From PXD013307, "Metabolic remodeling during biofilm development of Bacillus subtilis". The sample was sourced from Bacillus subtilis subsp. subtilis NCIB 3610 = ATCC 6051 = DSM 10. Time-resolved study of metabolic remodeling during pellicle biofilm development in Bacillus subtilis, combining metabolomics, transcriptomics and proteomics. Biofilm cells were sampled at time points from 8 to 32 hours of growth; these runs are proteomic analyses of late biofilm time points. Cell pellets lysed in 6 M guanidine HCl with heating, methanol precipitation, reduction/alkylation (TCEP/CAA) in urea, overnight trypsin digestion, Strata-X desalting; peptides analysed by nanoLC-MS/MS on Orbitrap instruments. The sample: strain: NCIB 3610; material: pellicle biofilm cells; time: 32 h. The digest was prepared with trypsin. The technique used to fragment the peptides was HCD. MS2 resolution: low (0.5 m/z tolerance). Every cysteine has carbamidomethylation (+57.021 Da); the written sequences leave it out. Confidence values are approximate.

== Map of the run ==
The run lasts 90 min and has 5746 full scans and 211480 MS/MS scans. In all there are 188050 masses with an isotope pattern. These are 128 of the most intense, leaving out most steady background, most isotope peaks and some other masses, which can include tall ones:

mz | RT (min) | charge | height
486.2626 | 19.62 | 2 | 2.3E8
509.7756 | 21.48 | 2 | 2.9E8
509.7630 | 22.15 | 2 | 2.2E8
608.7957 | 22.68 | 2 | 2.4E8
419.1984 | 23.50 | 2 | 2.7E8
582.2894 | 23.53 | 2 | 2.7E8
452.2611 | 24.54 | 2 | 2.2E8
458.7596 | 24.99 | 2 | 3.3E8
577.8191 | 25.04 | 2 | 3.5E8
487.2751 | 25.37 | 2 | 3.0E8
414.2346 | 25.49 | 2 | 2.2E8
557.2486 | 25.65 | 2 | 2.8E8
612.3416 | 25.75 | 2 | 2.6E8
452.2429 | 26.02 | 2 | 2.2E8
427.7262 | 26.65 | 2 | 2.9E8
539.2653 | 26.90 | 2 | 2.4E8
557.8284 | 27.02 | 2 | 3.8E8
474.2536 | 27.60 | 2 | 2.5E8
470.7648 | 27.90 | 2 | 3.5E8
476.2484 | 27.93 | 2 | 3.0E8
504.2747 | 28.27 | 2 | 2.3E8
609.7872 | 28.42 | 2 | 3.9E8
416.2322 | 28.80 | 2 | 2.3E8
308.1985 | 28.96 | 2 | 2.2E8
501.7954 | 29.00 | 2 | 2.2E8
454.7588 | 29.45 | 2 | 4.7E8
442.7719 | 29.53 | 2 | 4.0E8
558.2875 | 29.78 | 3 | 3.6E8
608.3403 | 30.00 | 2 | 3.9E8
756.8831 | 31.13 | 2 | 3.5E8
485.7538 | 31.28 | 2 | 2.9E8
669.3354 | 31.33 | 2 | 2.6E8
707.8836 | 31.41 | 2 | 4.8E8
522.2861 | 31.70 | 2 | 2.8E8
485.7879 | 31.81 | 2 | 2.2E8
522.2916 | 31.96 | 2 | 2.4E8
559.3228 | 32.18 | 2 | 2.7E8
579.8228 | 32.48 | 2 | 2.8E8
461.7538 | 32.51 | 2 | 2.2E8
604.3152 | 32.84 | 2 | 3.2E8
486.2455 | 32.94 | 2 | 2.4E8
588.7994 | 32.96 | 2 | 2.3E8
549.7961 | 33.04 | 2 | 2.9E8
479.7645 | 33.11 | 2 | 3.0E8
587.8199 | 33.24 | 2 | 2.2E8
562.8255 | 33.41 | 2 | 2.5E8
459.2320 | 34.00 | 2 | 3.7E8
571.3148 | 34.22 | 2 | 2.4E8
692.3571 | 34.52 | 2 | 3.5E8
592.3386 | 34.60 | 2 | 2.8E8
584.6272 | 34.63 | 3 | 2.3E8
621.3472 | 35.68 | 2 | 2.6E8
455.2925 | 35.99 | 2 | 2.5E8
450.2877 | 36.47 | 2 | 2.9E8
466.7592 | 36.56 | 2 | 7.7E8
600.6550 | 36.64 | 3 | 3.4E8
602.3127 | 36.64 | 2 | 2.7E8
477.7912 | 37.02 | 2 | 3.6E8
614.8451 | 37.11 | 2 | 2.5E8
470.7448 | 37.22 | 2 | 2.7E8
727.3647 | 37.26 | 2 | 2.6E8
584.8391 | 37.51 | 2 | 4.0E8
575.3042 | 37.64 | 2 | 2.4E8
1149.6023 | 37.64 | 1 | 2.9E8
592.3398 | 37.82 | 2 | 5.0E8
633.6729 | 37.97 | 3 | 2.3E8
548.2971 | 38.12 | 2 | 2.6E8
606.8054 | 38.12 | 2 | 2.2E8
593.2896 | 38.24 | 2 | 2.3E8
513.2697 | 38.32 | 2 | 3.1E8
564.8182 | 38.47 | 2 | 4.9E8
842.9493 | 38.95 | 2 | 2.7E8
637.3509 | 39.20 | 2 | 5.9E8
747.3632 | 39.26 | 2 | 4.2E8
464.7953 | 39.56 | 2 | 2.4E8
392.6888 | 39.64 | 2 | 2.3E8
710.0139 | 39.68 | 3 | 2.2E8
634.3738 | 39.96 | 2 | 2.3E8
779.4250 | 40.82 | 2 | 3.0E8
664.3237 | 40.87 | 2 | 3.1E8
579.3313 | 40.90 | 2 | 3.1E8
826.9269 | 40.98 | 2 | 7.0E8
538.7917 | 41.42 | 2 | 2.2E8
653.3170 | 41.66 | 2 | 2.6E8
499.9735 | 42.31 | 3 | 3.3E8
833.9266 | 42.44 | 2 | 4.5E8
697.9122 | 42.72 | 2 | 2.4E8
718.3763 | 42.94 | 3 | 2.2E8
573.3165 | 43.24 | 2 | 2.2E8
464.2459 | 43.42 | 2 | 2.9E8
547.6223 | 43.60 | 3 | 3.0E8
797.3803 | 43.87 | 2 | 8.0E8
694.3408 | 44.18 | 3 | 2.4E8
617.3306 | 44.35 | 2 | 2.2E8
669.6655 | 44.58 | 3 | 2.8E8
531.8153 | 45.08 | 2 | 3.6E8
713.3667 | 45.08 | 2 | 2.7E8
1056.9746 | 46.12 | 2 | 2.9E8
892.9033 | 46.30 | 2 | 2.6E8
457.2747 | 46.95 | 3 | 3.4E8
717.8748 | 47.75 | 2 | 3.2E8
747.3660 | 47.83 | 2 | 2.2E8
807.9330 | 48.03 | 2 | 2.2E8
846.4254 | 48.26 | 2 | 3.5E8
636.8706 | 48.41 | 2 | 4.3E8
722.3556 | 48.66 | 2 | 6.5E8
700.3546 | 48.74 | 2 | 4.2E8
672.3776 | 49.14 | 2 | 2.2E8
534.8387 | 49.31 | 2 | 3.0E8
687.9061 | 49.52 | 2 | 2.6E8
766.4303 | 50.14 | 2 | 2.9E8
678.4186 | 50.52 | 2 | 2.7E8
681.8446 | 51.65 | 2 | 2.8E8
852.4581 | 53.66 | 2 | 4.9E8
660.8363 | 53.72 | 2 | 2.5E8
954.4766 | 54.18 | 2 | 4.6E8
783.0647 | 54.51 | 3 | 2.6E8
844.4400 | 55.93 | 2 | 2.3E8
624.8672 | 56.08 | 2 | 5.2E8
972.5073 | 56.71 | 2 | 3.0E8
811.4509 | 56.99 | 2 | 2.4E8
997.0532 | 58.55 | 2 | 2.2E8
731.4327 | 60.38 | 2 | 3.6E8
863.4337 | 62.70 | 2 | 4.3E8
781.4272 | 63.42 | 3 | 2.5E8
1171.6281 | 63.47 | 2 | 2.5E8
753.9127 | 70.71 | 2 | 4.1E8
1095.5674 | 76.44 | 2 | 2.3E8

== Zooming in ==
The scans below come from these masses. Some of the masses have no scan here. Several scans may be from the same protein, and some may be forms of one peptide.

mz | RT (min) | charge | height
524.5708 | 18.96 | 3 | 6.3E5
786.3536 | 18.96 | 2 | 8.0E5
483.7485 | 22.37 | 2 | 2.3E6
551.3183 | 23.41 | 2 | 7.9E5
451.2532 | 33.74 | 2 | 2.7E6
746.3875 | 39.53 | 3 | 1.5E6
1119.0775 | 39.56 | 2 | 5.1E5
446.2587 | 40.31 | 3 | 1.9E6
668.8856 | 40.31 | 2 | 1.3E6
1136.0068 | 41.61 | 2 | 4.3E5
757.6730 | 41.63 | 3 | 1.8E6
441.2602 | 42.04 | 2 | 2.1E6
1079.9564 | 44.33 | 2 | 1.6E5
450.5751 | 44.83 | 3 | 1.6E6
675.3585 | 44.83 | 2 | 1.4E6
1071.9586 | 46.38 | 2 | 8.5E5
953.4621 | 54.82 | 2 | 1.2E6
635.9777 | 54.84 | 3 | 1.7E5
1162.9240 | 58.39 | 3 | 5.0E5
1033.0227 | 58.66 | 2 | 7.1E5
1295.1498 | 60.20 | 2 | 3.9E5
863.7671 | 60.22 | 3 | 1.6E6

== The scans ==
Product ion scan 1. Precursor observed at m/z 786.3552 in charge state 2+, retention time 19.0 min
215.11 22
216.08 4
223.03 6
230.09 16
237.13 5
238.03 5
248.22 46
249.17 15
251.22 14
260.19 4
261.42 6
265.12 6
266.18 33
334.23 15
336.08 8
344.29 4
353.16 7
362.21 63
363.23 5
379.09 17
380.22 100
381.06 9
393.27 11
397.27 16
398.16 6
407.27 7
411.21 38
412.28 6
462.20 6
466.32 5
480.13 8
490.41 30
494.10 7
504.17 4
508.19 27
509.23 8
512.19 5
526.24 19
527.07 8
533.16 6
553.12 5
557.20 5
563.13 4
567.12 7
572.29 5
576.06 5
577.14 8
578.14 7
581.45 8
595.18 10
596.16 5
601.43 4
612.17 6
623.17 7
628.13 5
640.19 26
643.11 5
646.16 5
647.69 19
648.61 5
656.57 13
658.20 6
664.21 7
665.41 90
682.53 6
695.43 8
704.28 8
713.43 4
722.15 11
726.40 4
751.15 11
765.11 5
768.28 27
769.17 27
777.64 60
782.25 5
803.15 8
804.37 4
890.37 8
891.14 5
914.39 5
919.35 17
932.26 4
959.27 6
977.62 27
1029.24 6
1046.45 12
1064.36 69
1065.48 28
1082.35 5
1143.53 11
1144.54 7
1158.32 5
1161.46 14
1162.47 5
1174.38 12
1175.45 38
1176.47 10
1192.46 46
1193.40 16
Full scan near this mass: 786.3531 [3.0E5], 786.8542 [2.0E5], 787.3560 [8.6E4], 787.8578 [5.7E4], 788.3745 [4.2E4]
Ions assigned: 215.11 = a2, 230.09 = y2-H2O, 248.22 = y2, 362.21 = b3-H2O, 363.23 = b3-H2O isotope, 380.22 = b3, 381.06 = b3 isotope, 393.27 = y3-H2O or y6-H2O++, 411.21 = y3, 412.28 = y3 isotope, 490.41 = b4-H2O, 508.19 = b4, 509.23 = b4 isotope, 526.24 = y4, 527.07 = y4 isotope, 577.14 = b5-H2O, 581.45 = b10++, 595.18 = b5, 596.16 = b5 isotope, 623.17 = y5-NH3, 640.19 = y5, 664.21 = b6-H2O, 665.41 = y11++, 722.15 = y12++, 777.64 = precursor-H2O++, 890.37 = y7, 914.39 = b8-H2O, 932.26 = b8, 977.62 = y8, 1046.45 = b9, 1064.36 = y9, 1065.48 = y9 isotope, 1143.53 = b10-H2O, 1161.46 = b10, 1162.47 = b10 isotope, 1174.38 = y10-H2O, 1192.46 = y10, 1193.40 = y10 isotope
Proposed peptide: ELHQSSSYNDYTK
Confidence: almost certain
Source protein: Uncharacterized membrane protein YvbJ (yvbJ, O32247)

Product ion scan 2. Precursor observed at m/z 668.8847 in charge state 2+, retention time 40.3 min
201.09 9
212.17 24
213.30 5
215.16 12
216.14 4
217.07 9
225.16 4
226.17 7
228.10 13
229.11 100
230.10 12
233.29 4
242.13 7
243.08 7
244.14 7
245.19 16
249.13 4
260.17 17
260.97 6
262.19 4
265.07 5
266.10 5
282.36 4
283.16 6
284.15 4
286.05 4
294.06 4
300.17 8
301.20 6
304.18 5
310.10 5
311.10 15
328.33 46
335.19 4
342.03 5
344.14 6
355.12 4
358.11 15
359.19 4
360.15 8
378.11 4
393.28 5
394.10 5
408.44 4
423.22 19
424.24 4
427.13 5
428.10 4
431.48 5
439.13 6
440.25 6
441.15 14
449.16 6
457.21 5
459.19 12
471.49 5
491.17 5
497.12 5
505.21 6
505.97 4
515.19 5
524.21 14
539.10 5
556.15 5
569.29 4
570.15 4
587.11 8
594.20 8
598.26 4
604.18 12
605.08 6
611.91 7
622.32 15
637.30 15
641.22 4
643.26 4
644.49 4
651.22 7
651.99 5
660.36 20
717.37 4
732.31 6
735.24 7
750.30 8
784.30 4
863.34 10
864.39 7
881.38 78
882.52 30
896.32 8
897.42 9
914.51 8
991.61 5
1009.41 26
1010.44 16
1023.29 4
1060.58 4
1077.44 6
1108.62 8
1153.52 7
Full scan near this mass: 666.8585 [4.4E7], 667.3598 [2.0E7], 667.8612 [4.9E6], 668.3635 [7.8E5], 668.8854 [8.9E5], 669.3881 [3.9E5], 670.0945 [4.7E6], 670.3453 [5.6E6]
Ions assigned: 201.09 = a2, 212.17 = b2-NH3, 229.11 = b2, 242.13 = y2-H2O, 260.17 = y2, 300.17 = a3, 310.10 = b3-H2O, 311.10 = b3-NH3, 328.33 = b3, 423.22 = y3, 424.24 = y3 isotope, 439.13 = b4-NH3, 441.15 = y7++, 524.21 = y4, 637.30 = y5, 784.30 = y6, 881.38 = y7, 882.52 = y7 isotope, 897.42 = b8-NH3, 914.51 = b8, 991.61 = y8-H2O, 1009.41 = y8, 1010.44 = y8 isotope, 1060.58 = b9-NH3, 1077.44 = b9, 1108.62 = y9
Proposed peptide: NNVKPFLTYLK
Confidence: almost certain
Source protein: Uncharacterized membrane protein YvbJ (yvbJ, O32247)

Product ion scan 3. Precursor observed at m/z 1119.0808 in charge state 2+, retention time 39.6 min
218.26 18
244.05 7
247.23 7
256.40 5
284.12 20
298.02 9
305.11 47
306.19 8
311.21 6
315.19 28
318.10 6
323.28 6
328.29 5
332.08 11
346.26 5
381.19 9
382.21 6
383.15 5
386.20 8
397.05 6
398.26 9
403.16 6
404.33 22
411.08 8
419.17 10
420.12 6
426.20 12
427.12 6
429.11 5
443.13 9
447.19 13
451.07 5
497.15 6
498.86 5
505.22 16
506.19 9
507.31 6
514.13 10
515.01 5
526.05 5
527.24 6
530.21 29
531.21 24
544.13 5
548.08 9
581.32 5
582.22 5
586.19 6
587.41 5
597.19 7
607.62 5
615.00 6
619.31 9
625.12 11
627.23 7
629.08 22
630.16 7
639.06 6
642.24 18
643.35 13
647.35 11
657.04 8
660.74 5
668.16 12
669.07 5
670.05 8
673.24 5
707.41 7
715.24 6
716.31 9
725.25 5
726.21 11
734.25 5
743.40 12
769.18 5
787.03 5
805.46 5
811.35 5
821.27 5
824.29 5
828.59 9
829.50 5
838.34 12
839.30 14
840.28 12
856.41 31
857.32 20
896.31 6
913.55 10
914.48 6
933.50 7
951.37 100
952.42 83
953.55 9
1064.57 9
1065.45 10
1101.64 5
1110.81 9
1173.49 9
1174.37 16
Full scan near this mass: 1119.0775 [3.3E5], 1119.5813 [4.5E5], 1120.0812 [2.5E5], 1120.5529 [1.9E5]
Ions assigned: 218.26 = y2, 298.02 = b3-NH3, 305.11 = y3, 315.19 = b3, 386.20 = y4-H2O, 404.33 = y4, 426.20 = b4-NH3, 443.13 = b4, 497.15 = b5-NH3, 505.22 = y5, 514.13 = b5, 625.12 = b6-NH3, 642.24 = b6, 668.16 = y6, 669.07 = y6 isotope, 715.24 = a7, 725.25 = b7-H2O, 726.21 = b7-NH3, 743.40 = b7, 838.34 = b8-H2O, 839.30 = b8-NH3, 856.41 = b8, 857.32 = b8 isotope, 896.31 = b9-NH3, 913.55 = b9, 914.48 = b9 isotope, 933.50 = y9-H2O, 951.37 = y9, 1064.57 = y10, 1173.49 = b11
Proposed peptide: KADQAQTLGPYIPGEYTVSAK
Confidence: almost certain
Source protein: Uncharacterized membrane protein YvbJ (yvbJ, O32247)

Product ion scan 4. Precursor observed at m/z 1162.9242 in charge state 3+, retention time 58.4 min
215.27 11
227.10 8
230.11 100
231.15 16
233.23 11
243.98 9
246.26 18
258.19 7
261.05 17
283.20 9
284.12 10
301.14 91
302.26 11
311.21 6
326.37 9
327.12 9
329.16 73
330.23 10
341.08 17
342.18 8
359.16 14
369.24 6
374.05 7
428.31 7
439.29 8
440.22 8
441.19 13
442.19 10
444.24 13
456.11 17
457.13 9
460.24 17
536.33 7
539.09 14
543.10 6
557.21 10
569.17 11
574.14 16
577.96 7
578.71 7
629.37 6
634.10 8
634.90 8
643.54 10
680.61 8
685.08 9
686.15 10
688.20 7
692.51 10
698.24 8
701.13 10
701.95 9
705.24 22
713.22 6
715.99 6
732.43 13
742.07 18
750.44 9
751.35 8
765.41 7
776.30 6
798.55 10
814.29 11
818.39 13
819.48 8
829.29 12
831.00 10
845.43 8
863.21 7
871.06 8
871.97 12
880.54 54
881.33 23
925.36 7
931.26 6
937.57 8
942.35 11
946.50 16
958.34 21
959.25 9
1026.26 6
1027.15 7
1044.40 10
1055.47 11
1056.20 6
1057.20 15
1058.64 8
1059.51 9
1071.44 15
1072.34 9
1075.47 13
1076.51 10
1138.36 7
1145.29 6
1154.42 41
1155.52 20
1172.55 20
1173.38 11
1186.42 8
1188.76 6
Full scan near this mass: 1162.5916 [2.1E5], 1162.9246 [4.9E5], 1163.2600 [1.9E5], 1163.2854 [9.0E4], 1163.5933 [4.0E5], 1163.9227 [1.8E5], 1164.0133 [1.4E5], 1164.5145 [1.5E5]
Ions assigned: 230.11 = b3, 246.26 = y2, 301.14 = a4, 311.21 = b4-H2O, 329.16 = b4, 359.16 = y3, 460.24 = y4, 539.09 = b6, 557.21 = y5-NH3, 574.14 = y5, 688.20 = y6-NH3, 705.24 = y6, 818.39 = y7, 819.48 = y7 isotope, 880.54 = y15++, 946.50 = y8, 1075.47 = y9, 1076.51 = y9 isotope
Proposed peptide: TAGVPIDDNEM[Oxidation]KLTLIPDQDTQEQIMNTIVK
Confidence: more likely than not
Competing matches: TAGVPIDDKEMELTLIPDQDTQEQIMNTIVK selected as M+1 (less likely)
Source protein: a variant or close relative of Uncharacterized membrane protein YvbJ (yvbJ, O32247), if the peptide is right

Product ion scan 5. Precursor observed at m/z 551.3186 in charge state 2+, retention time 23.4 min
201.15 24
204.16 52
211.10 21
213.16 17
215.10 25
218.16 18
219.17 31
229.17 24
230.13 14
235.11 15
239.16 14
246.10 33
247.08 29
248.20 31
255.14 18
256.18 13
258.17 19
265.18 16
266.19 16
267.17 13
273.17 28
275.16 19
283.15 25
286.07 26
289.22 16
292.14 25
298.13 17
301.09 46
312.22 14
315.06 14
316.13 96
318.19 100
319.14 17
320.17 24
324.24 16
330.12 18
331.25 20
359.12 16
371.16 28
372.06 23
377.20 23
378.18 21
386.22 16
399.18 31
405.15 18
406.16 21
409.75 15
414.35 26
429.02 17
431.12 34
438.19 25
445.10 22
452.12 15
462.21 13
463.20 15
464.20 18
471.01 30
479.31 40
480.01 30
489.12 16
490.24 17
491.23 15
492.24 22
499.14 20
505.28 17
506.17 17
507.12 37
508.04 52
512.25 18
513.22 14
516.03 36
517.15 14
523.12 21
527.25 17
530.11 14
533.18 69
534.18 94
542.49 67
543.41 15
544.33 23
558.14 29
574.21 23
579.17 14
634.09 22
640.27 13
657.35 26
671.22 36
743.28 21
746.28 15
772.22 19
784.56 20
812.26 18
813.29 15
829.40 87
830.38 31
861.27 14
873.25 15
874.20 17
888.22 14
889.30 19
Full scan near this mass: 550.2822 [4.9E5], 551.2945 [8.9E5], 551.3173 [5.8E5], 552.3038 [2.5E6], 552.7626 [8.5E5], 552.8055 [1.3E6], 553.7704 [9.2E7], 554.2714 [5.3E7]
Ions assigned: 204.16 = y2, 255.14 = b3-H2O, 273.17 = b3, 318.19 = y3, 330.12 = b4, 431.12 = y4, 445.10 = b5, 479.31 = y9++, 508.04 = y10++, 542.49 = precursor-H2O++, 544.33 = y5, 558.14 = b6, 657.35 = y6, 671.22 = b7, 829.40 = y8, 830.38 = y8 isotope
Proposed peptide: SGKGDLLINGK
Confidence: almost certain
Source protein: Uncharacterized membrane protein YvbJ (yvbJ, O32247)

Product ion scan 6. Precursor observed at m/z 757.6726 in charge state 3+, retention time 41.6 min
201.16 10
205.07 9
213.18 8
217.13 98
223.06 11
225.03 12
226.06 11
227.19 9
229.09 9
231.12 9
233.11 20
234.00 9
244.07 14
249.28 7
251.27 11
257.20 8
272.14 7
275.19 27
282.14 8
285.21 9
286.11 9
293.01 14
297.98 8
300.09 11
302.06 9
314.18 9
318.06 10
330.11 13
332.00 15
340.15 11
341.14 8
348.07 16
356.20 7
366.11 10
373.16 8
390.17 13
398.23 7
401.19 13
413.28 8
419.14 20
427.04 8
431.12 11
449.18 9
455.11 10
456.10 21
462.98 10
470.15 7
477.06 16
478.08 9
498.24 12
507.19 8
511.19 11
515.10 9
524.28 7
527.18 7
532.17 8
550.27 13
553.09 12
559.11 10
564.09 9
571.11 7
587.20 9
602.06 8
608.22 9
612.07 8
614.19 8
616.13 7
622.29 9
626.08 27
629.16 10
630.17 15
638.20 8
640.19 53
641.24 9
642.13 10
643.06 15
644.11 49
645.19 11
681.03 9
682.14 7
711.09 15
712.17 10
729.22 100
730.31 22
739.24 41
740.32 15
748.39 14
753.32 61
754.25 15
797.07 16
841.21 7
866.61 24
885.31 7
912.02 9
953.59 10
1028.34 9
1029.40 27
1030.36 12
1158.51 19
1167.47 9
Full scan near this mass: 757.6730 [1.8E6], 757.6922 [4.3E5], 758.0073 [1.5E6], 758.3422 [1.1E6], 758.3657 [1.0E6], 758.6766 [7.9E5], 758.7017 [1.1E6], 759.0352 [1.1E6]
Ions assigned: 217.13 = b2, 275.19 = y2, 330.11 = b3-H2O, 348.07 = b3, 373.16 = y3-NH3, 390.17 = y3, 431.12 = b4-H2O, 449.18 = b4, 553.09 = y4, 564.09 = b5, 640.19 = y5, 641.24 = y5 isotope, 753.32 = y6, 754.25 = y6 isotope, 797.07 = y13++, 866.61 = y7, 912.02 = y15++, 1029.40 = y8, 1030.36 = y8 isotope, 1158.51 = y9
Proposed peptide: SEMTDDSPSYEYLLSYDKK
Confidence: almost certain
Source protein: Uncharacterized membrane protein YvbJ (yvbJ, O32247)

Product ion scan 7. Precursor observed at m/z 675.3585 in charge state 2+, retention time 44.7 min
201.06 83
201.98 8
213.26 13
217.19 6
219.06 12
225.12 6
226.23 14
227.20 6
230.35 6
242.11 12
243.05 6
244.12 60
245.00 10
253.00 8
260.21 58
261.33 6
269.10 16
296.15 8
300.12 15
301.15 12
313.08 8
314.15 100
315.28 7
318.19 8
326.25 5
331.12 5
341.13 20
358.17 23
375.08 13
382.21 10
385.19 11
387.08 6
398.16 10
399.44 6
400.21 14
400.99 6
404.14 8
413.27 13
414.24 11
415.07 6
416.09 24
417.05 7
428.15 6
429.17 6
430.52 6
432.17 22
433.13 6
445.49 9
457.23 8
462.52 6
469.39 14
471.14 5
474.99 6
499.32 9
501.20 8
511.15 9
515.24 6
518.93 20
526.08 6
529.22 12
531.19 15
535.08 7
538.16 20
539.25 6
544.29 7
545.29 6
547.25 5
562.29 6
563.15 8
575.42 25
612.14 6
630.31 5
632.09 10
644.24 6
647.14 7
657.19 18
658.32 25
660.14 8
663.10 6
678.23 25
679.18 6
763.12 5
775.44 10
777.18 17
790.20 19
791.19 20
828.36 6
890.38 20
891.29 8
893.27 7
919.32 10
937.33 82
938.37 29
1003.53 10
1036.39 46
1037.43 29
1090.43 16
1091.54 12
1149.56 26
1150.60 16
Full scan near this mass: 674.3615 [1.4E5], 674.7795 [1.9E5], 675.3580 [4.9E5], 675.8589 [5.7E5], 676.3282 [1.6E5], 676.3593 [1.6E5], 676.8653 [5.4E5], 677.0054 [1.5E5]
Ions assigned: 201.06 = b2, 242.11 = y2-H2O, 260.21 = y2, 296.15 = b3-H2O, 314.15 = b3, 375.08 = y3, 385.19 = a4, 413.27 = b4, 469.39 = y7++, 518.93 = y8++, 538.16 = y4, 539.25 = y4 isotope, 575.42 = y9++, 657.19 = b6-H2O or y5-H2O, 790.20 = y6, 919.32 = y7-H2O, 937.33 = y7, 938.37 = y7 isotope, 1036.39 = y8, 1037.43 = y8 isotope, 1090.43 = b9, 1091.54 = b9 isotope, 1149.56 = y9, 1150.60 = y9 isotope
Proposed peptide: SLLVFDHYDLK
Confidence: almost certain
Source protein: Uncharacterized membrane protein YvbJ (yvbJ, O32247)

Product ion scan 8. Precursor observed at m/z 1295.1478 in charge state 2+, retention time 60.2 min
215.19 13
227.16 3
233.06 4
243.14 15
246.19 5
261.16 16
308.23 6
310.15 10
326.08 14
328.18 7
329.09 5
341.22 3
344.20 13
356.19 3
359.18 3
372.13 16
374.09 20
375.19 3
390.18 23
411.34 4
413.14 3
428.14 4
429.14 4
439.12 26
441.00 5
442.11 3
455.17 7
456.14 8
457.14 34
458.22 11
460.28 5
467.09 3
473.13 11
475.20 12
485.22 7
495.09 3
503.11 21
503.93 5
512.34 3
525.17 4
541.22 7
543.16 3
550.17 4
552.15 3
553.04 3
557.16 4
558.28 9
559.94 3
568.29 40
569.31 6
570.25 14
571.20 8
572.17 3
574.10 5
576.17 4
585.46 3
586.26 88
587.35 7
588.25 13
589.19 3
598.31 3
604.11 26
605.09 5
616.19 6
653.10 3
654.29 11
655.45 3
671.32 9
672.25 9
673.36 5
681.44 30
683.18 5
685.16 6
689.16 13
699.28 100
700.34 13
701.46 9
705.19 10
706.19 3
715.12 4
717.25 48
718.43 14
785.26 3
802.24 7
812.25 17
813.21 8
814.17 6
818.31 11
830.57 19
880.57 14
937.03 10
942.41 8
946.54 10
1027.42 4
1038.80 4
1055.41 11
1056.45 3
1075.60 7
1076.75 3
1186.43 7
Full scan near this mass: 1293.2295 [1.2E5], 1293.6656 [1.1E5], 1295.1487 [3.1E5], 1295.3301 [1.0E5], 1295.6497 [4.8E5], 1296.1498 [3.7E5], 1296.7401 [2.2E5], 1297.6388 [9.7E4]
Ions assigned: 233.06 = a2, 243.14 = b2-H2O, 246.19 = y2, 261.16 = b2, 341.22 = y3-H2O, 359.18 = y3, 372.13 = b3-H2O, 390.18 = b3, 460.28 = y4, 475.20 = a4, 485.22 = b4-H2O, 503.11 = b4, 503.93 = b4 isotope, 576.17 = a5, 586.26 = b5-H2O, 587.35 = b5-H2O isotope, 604.11 = b5, 605.09 = b5 isotope, 699.28 = b6-H2O, 700.34 = b6-H2O isotope, 705.19 = y6, 706.19 = y6 isotope, 717.25 = b6, 718.43 = b6 isotope, 812.25 = b7-H2O, 813.21 = b7-H2O isotope, 818.31 = y7, 830.57 = b7, 880.57 = y15++, 937.03 = y16++, 946.54 = y8, 1075.60 = y9, 1076.75 = y9 isotope
Proposed peptide: EMELTLIPDQDTQEQIMNTIVK
Confidence: almost certain
Source protein: Uncharacterized membrane protein YvbJ (yvbJ, O32247)

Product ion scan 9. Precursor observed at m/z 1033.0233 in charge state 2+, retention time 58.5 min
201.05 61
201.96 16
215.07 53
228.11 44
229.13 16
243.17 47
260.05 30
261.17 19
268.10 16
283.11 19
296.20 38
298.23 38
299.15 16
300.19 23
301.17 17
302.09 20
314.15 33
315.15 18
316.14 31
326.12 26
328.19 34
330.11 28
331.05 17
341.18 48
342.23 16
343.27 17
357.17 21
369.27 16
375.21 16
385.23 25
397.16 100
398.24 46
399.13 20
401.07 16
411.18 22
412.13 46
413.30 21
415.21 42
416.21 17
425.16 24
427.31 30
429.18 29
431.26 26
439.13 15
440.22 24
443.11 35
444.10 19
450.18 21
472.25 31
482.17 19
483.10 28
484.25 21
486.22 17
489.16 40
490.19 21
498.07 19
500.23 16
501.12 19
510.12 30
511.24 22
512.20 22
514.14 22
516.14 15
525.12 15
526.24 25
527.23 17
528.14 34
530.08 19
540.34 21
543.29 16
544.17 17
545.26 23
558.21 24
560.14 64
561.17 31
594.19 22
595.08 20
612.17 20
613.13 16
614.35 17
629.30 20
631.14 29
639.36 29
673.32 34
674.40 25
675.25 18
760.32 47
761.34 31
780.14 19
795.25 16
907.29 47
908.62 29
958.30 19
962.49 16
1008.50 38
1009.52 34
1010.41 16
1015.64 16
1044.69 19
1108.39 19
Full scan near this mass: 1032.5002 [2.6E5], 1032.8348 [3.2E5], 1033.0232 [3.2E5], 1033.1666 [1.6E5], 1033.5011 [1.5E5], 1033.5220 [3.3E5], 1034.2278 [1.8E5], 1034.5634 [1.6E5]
Ions assigned: 215.07 = b2, 260.05 = y2, 300.19 = a3, 328.19 = b3, 357.17 = y3-H2O, 375.21 = y3, 397.16 = b4-H2O, 415.21 = b4, 489.16 = y4, 500.23 = a5, 510.12 = b5-H2O, 528.14 = b5, 560.14 = y5, 561.17 = y5 isotope, 629.30 = a6, 639.36 = b6-H2O, 673.32 = y6, 760.32 = y7, 907.29 = y8, 958.30 = b9, 1008.50 = y9
Proposed peptide: VDLSLEADDVTFSLANDIK
Confidence: almost certain
Source protein: Uncharacterized membrane protein YvbJ (yvbJ, O32247)

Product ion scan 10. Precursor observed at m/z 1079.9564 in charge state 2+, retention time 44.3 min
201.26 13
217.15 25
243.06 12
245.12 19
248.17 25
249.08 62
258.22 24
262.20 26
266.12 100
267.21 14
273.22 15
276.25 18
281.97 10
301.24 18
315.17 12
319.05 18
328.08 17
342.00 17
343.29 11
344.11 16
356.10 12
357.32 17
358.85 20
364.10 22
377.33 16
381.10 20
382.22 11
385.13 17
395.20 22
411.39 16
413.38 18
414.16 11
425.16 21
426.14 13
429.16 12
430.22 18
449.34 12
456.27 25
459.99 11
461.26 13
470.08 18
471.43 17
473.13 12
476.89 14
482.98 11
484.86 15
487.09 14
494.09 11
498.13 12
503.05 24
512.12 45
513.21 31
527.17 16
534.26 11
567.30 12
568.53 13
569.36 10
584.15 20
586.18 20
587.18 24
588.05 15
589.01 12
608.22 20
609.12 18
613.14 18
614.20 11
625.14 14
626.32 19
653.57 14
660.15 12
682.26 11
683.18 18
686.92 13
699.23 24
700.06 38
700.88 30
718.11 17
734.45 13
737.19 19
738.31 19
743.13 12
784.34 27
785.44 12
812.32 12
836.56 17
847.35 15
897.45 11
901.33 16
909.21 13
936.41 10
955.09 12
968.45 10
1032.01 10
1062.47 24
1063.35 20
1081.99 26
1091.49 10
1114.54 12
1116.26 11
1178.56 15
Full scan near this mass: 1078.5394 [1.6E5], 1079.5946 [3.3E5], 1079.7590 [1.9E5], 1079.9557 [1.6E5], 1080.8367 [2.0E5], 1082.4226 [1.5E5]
Ions assigned: 217.15 = b2, 262.20 = y2, 364.10 = b3, 425.16 = y3, 512.12 = y4, 625.14 = y5, 901.33 = y7
Proposed peptide: SEM[Oxidation]TDDSPSYEYLLSYDK
Confidence: highly likely
Source protein: Uncharacterized membrane protein YvbJ (yvbJ, O32247)

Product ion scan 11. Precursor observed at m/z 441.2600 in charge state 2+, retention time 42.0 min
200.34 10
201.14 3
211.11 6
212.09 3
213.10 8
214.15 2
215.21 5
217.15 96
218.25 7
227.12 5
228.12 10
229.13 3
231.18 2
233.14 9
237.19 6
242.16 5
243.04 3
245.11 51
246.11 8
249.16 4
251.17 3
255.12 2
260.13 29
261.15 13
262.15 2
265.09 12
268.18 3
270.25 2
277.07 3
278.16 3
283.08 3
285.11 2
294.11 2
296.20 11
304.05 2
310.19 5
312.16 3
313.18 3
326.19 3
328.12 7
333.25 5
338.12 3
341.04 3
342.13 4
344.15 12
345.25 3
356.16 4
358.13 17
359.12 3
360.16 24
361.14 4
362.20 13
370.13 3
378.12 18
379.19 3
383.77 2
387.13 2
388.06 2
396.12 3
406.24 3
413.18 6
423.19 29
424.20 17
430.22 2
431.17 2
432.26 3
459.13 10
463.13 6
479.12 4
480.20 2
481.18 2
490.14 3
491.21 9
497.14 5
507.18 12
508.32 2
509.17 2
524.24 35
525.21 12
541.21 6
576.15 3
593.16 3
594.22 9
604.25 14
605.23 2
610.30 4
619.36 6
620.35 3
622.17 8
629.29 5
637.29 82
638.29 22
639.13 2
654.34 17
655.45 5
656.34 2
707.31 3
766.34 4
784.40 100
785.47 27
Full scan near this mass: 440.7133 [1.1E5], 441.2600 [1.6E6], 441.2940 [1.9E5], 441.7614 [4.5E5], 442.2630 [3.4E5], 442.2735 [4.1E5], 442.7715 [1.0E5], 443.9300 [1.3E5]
Against scan 2, this peptide measures about 455.25 Da lighter. Recurring here: that scan's y2, y3, y4, y5 and y6. Moved by the same mass: scan 2's b8 to 459.13 (b4 here), b9 to 622.17 (b5 here).
Ions assigned: 217.15 = a2, 227.12 = b2-H2O, 242.16 = y2-H2O, 245.11 = b2, 260.13 = y2, 358.13 = b3, 359.12 = b3 isotope, 423.19 = y3, 459.13 = b4, 507.18 = y4-NH3, 508.32 = y4-NH3 isotope, 524.24 = y4, 525.21 = y4 isotope, 604.25 = b5-H2O, 605.23 = b5-H2O isotope, 619.36 = y5-H2O, 622.17 = b5, 637.29 = y5, 638.29 = y5 isotope, 766.34 = y6-H2O, 784.40 = y6, 785.47 = y6 isotope
Proposed peptide: PFLTYLK
Confidence: almost certain
Source protein: Uncharacterized membrane protein YvbJ (yvbJ, O32247)

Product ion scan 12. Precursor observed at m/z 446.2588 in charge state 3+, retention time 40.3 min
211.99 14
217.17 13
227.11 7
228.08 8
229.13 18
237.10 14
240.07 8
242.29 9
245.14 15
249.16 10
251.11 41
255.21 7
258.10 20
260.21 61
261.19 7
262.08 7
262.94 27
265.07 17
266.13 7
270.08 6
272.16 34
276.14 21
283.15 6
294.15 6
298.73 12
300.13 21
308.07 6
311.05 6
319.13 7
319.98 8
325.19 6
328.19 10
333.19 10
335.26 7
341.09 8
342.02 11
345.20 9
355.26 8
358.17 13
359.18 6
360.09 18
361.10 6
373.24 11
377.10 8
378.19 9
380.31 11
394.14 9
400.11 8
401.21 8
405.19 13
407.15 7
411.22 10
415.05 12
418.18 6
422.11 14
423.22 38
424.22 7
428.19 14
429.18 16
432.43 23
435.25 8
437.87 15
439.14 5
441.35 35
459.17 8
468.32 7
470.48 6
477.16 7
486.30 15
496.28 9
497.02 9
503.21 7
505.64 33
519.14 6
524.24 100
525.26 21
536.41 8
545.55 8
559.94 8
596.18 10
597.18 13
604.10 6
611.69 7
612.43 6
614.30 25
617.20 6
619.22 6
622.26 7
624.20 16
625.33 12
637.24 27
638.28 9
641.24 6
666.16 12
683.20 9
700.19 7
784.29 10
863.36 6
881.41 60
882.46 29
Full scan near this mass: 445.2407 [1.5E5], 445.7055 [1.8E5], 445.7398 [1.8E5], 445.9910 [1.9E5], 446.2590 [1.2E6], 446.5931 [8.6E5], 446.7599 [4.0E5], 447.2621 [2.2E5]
Same neutral mass as scan 2, at another charge and at about the same time. Recurring here: scan 2's b3, y2, y3, y4, y5, y6, y7 and y7++.
Ions assigned: 211.99 = b2-NH3 or y3++, 229.13 = b2, 260.21 = y2, 300.13 = a3, 319.13 = y5++, 328.19 = b3, 405.19 = y3-H2O, 407.15 = b7++, 423.22 = y3, 424.22 = y3 isotope, 439.14 = b4-NH3, 441.35 = y7++, 505.64 = y8++, 524.24 = y4, 525.26 = y4 isotope, 637.24 = y5, 638.28 = y5 isotope, 700.19 = b6, 784.29 = y6, 881.41 = y7, 882.46 = y7 isotope
Proposed peptide: NNVKPFLTYLK
Confidence: almost certain
Source protein: Uncharacterized membrane protein YvbJ (yvbJ, O32247)

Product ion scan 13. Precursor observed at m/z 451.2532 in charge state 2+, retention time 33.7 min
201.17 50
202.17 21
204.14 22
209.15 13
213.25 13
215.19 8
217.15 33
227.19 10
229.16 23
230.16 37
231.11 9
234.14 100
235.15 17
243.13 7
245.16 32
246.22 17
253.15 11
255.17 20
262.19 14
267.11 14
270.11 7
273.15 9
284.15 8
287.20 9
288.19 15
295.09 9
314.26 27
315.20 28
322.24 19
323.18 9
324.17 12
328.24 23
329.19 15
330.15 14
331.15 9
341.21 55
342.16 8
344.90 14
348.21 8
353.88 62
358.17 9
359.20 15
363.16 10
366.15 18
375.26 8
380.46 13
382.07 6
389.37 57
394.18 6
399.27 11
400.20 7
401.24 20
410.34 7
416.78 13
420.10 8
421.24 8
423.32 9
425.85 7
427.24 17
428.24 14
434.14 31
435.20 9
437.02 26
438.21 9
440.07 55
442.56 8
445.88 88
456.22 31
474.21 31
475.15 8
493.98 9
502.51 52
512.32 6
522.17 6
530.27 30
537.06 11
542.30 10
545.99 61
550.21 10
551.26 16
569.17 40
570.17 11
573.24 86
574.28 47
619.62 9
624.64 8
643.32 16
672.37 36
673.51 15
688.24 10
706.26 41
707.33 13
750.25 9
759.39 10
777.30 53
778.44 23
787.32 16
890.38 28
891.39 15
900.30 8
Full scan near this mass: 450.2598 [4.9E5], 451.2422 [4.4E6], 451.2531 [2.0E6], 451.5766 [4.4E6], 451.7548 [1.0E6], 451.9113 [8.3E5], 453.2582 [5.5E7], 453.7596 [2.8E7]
Ions assigned: 230.16 = b2, 341.21 = y3-H2O, 359.20 = y3, 394.18 = y7++, 410.34 = b4-H2O, 474.21 = y4, 475.15 = y4 isotope, 573.24 = y5, 672.37 = y6, 673.51 = y6 isotope, 787.32 = y7
Proposed peptide: NDVVDLVK
Confidence: highly likely
Source protein: Uncharacterized membrane protein YvbJ (yvbJ, O32247)

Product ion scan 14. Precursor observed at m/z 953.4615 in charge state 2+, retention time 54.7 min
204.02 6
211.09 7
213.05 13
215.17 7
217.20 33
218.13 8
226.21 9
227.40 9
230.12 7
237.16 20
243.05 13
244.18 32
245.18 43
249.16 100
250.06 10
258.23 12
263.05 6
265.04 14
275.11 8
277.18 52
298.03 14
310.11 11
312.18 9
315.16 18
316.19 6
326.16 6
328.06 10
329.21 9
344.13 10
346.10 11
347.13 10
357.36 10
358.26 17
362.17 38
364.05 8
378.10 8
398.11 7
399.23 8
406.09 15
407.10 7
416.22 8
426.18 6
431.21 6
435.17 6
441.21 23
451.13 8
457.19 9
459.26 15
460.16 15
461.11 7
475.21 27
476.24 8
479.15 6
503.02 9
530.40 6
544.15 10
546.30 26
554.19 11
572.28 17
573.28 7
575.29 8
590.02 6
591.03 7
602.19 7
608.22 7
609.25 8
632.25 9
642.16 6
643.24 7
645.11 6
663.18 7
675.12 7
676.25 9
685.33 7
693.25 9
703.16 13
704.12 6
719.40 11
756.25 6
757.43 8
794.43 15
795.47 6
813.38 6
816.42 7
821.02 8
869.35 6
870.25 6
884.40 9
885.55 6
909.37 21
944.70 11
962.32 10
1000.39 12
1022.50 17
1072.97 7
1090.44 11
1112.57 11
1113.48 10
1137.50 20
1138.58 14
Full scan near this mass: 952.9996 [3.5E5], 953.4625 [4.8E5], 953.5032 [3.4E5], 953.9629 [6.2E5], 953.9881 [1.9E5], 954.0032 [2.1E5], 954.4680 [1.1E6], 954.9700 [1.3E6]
Ions assigned: 249.16 = a2, 275.11 = y2, 277.18 = b2, 344.13 = y3-H2O, 362.17 = y3, 378.10 = a3, 406.09 = b3, 457.19 = y4-H2O, 475.21 = y4, 476.24 = y4 isotope, 479.15 = a4, 546.30 = y5, 693.25 = y6, 794.43 = y7, 795.47 = y7 isotope, 884.40 = b7, 885.55 = b7 isotope, 909.37 = y8, 944.70 = precursor-H2O++, 1022.50 = y9, 1112.57 = b9, 1137.50 = y10, 1138.58 = y10 isotope
Proposed peptide: YLETDFDLDTFALSQK
Confidence: almost certain
Source protein: Uncharacterized membrane protein YvbJ (yvbJ, O32247)

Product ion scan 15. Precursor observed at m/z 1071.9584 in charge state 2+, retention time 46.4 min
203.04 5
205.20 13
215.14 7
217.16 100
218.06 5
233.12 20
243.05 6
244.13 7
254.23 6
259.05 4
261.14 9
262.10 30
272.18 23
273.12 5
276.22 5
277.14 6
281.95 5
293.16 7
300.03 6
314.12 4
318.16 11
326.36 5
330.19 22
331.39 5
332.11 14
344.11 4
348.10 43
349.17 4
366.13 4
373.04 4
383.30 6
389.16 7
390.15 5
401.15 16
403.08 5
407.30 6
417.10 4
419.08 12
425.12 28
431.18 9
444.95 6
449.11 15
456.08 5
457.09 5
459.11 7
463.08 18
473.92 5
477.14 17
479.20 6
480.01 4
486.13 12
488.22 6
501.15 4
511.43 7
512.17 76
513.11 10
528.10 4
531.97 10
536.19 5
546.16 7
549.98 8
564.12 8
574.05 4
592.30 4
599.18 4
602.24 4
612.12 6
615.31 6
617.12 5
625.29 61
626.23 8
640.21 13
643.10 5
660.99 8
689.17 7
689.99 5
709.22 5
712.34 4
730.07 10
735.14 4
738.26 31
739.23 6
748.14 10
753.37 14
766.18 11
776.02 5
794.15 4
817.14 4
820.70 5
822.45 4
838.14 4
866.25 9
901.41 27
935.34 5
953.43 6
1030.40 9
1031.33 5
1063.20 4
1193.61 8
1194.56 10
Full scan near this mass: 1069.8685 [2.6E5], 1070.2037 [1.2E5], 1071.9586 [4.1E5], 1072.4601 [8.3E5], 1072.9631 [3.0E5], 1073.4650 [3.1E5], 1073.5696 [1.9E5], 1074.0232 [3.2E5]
Against scan 10, the neutral mass is about 16.00 Da lighter. Recurring here: scan 10's b2, y2, y3, y4, y5 and y7. Moved by the same mass: scan 10's b3 to 348.10.
Ions assigned: 217.16 = b2, 244.13 = y2-H2O, 262.10 = y2, 330.19 = b3-H2O, 348.10 = b3, 425.12 = y3, 431.18 = b4-H2O, 449.11 = b4, 512.17 = y4, 513.11 = y4 isotope, 536.19 = a5, 546.16 = b5-H2O, 564.12 = b5, 625.29 = y5, 626.23 = y5 isotope, 738.26 = y6, 739.23 = y6 isotope, 748.14 = b7-H2O, 766.18 = b7, 901.41 = y7, 1030.40 = y8, 1031.33 = y8 isotope, 1193.61 = y9
Proposed peptide: SEMTDDSPSYEYLLSYDK
Confidence: almost certain
Source protein: Uncharacterized membrane protein YvbJ (yvbJ, O32247)

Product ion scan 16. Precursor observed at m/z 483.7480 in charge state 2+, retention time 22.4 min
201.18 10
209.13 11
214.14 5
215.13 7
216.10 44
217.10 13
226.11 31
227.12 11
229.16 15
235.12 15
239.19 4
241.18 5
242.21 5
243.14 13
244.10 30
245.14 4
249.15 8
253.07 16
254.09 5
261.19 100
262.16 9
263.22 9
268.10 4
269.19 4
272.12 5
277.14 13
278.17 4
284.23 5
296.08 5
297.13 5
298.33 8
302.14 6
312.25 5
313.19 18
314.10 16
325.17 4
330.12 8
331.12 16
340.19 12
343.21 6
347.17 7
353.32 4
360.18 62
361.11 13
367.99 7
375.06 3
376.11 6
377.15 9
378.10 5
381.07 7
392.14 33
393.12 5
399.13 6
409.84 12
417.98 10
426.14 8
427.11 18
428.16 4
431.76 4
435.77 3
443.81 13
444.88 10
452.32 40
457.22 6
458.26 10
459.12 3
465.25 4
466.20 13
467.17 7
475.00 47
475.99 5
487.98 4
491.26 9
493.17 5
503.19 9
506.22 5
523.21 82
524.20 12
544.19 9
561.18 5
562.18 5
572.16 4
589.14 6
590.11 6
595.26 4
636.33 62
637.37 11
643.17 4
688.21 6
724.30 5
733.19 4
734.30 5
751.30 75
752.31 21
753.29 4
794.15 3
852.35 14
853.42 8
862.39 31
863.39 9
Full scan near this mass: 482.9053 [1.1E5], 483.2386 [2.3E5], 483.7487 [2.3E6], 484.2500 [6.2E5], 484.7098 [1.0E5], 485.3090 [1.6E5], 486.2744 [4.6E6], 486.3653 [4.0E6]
Ions assigned: 216.10 = b2, 243.14 = y2-H2O, 244.10 = y2-NH3, 261.19 = y2, 331.12 = b3, 360.18 = y3, 361.11 = y3 isotope, 426.14 = b4-H2O, 427.11 = b4-NH3, 428.16 = b4-NH3 isotope, 475.00 = precursor-H2O++, 506.22 = y4-NH3, 523.21 = y4, 524.20 = y4 isotope, 589.14 = b5-H2O, 636.33 = y5, 637.37 = y5 isotope, 688.21 = b6-H2O, 734.30 = y6-NH3, 751.30 = y6, 752.31 = y6 isotope, 852.35 = y7, 853.42 = y7 isotope
Proposed peptide: NTDLYVNK
Confidence: almost certain
Source protein: Uncharacterized membrane protein YvbJ (yvbJ, O32247)

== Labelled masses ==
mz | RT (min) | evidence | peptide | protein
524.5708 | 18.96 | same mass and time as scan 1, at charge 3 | ELHQSSSYNDYTK | yvbJ
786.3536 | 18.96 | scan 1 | ELHQSSSYNDYTK | yvbJ
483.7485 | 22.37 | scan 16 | NTDLYVNK | yvbJ
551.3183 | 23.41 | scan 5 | SGKGDLLINGK | yvbJ
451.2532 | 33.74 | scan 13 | NDVVDLVK | yvbJ
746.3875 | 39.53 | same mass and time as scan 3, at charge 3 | KADQAQTLGPYIPGEYTVSAK | yvbJ
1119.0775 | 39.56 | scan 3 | KADQAQTLGPYIPGEYTVSAK | yvbJ
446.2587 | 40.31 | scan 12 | NNVKPFLTYLK | yvbJ
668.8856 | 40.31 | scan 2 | NNVKPFLTYLK | yvbJ
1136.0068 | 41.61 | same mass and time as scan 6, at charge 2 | SEMTDDSPSYEYLLSYDKK | yvbJ
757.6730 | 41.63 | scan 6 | SEMTDDSPSYEYLLSYDKK | yvbJ
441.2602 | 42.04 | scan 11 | PFLTYLK | yvbJ
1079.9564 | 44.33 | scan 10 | SEM[Oxidation]TDDSPSYEYLLSYDK | yvbJ
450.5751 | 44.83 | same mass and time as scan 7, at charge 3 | SLLVFDHYDLK | yvbJ
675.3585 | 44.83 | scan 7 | SLLVFDHYDLK | yvbJ
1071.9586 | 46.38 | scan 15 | SEMTDDSPSYEYLLSYDK | yvbJ
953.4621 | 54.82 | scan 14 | YLETDFDLDTFALSQK | yvbJ
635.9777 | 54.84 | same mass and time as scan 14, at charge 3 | YLETDFDLDTFALSQK | yvbJ
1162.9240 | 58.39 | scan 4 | TAGVPIDDNEM[Oxidation]KLTLIPDQDTQEQIMNTIVK (uncertain) | a variant or close relative of yvbJ, if the peptide is right
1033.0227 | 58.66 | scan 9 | VDLSLEADDVTFSLANDIK | yvbJ
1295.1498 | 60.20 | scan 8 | EMELTLIPDQDTQEQIMNTIVK | yvbJ
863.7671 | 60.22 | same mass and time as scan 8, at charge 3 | EMELTLIPDQDTQEQIMNTIVK | yvbJ

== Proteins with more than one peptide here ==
- Scans 1, 2, 3, 5, 6, 7, 8, 9, 10, 11, 12, 13, 14, 15 and 16: 13 peptides of Uncharacterized membrane protein YvbJ (yvbJ, O32247). These scans cover residues 116-126, 157-167, 181-188, 196-216, 219-226, 240-269, 314-335, 381-396 and 409-440 of its 605 residues. Scan 4 may belong here too.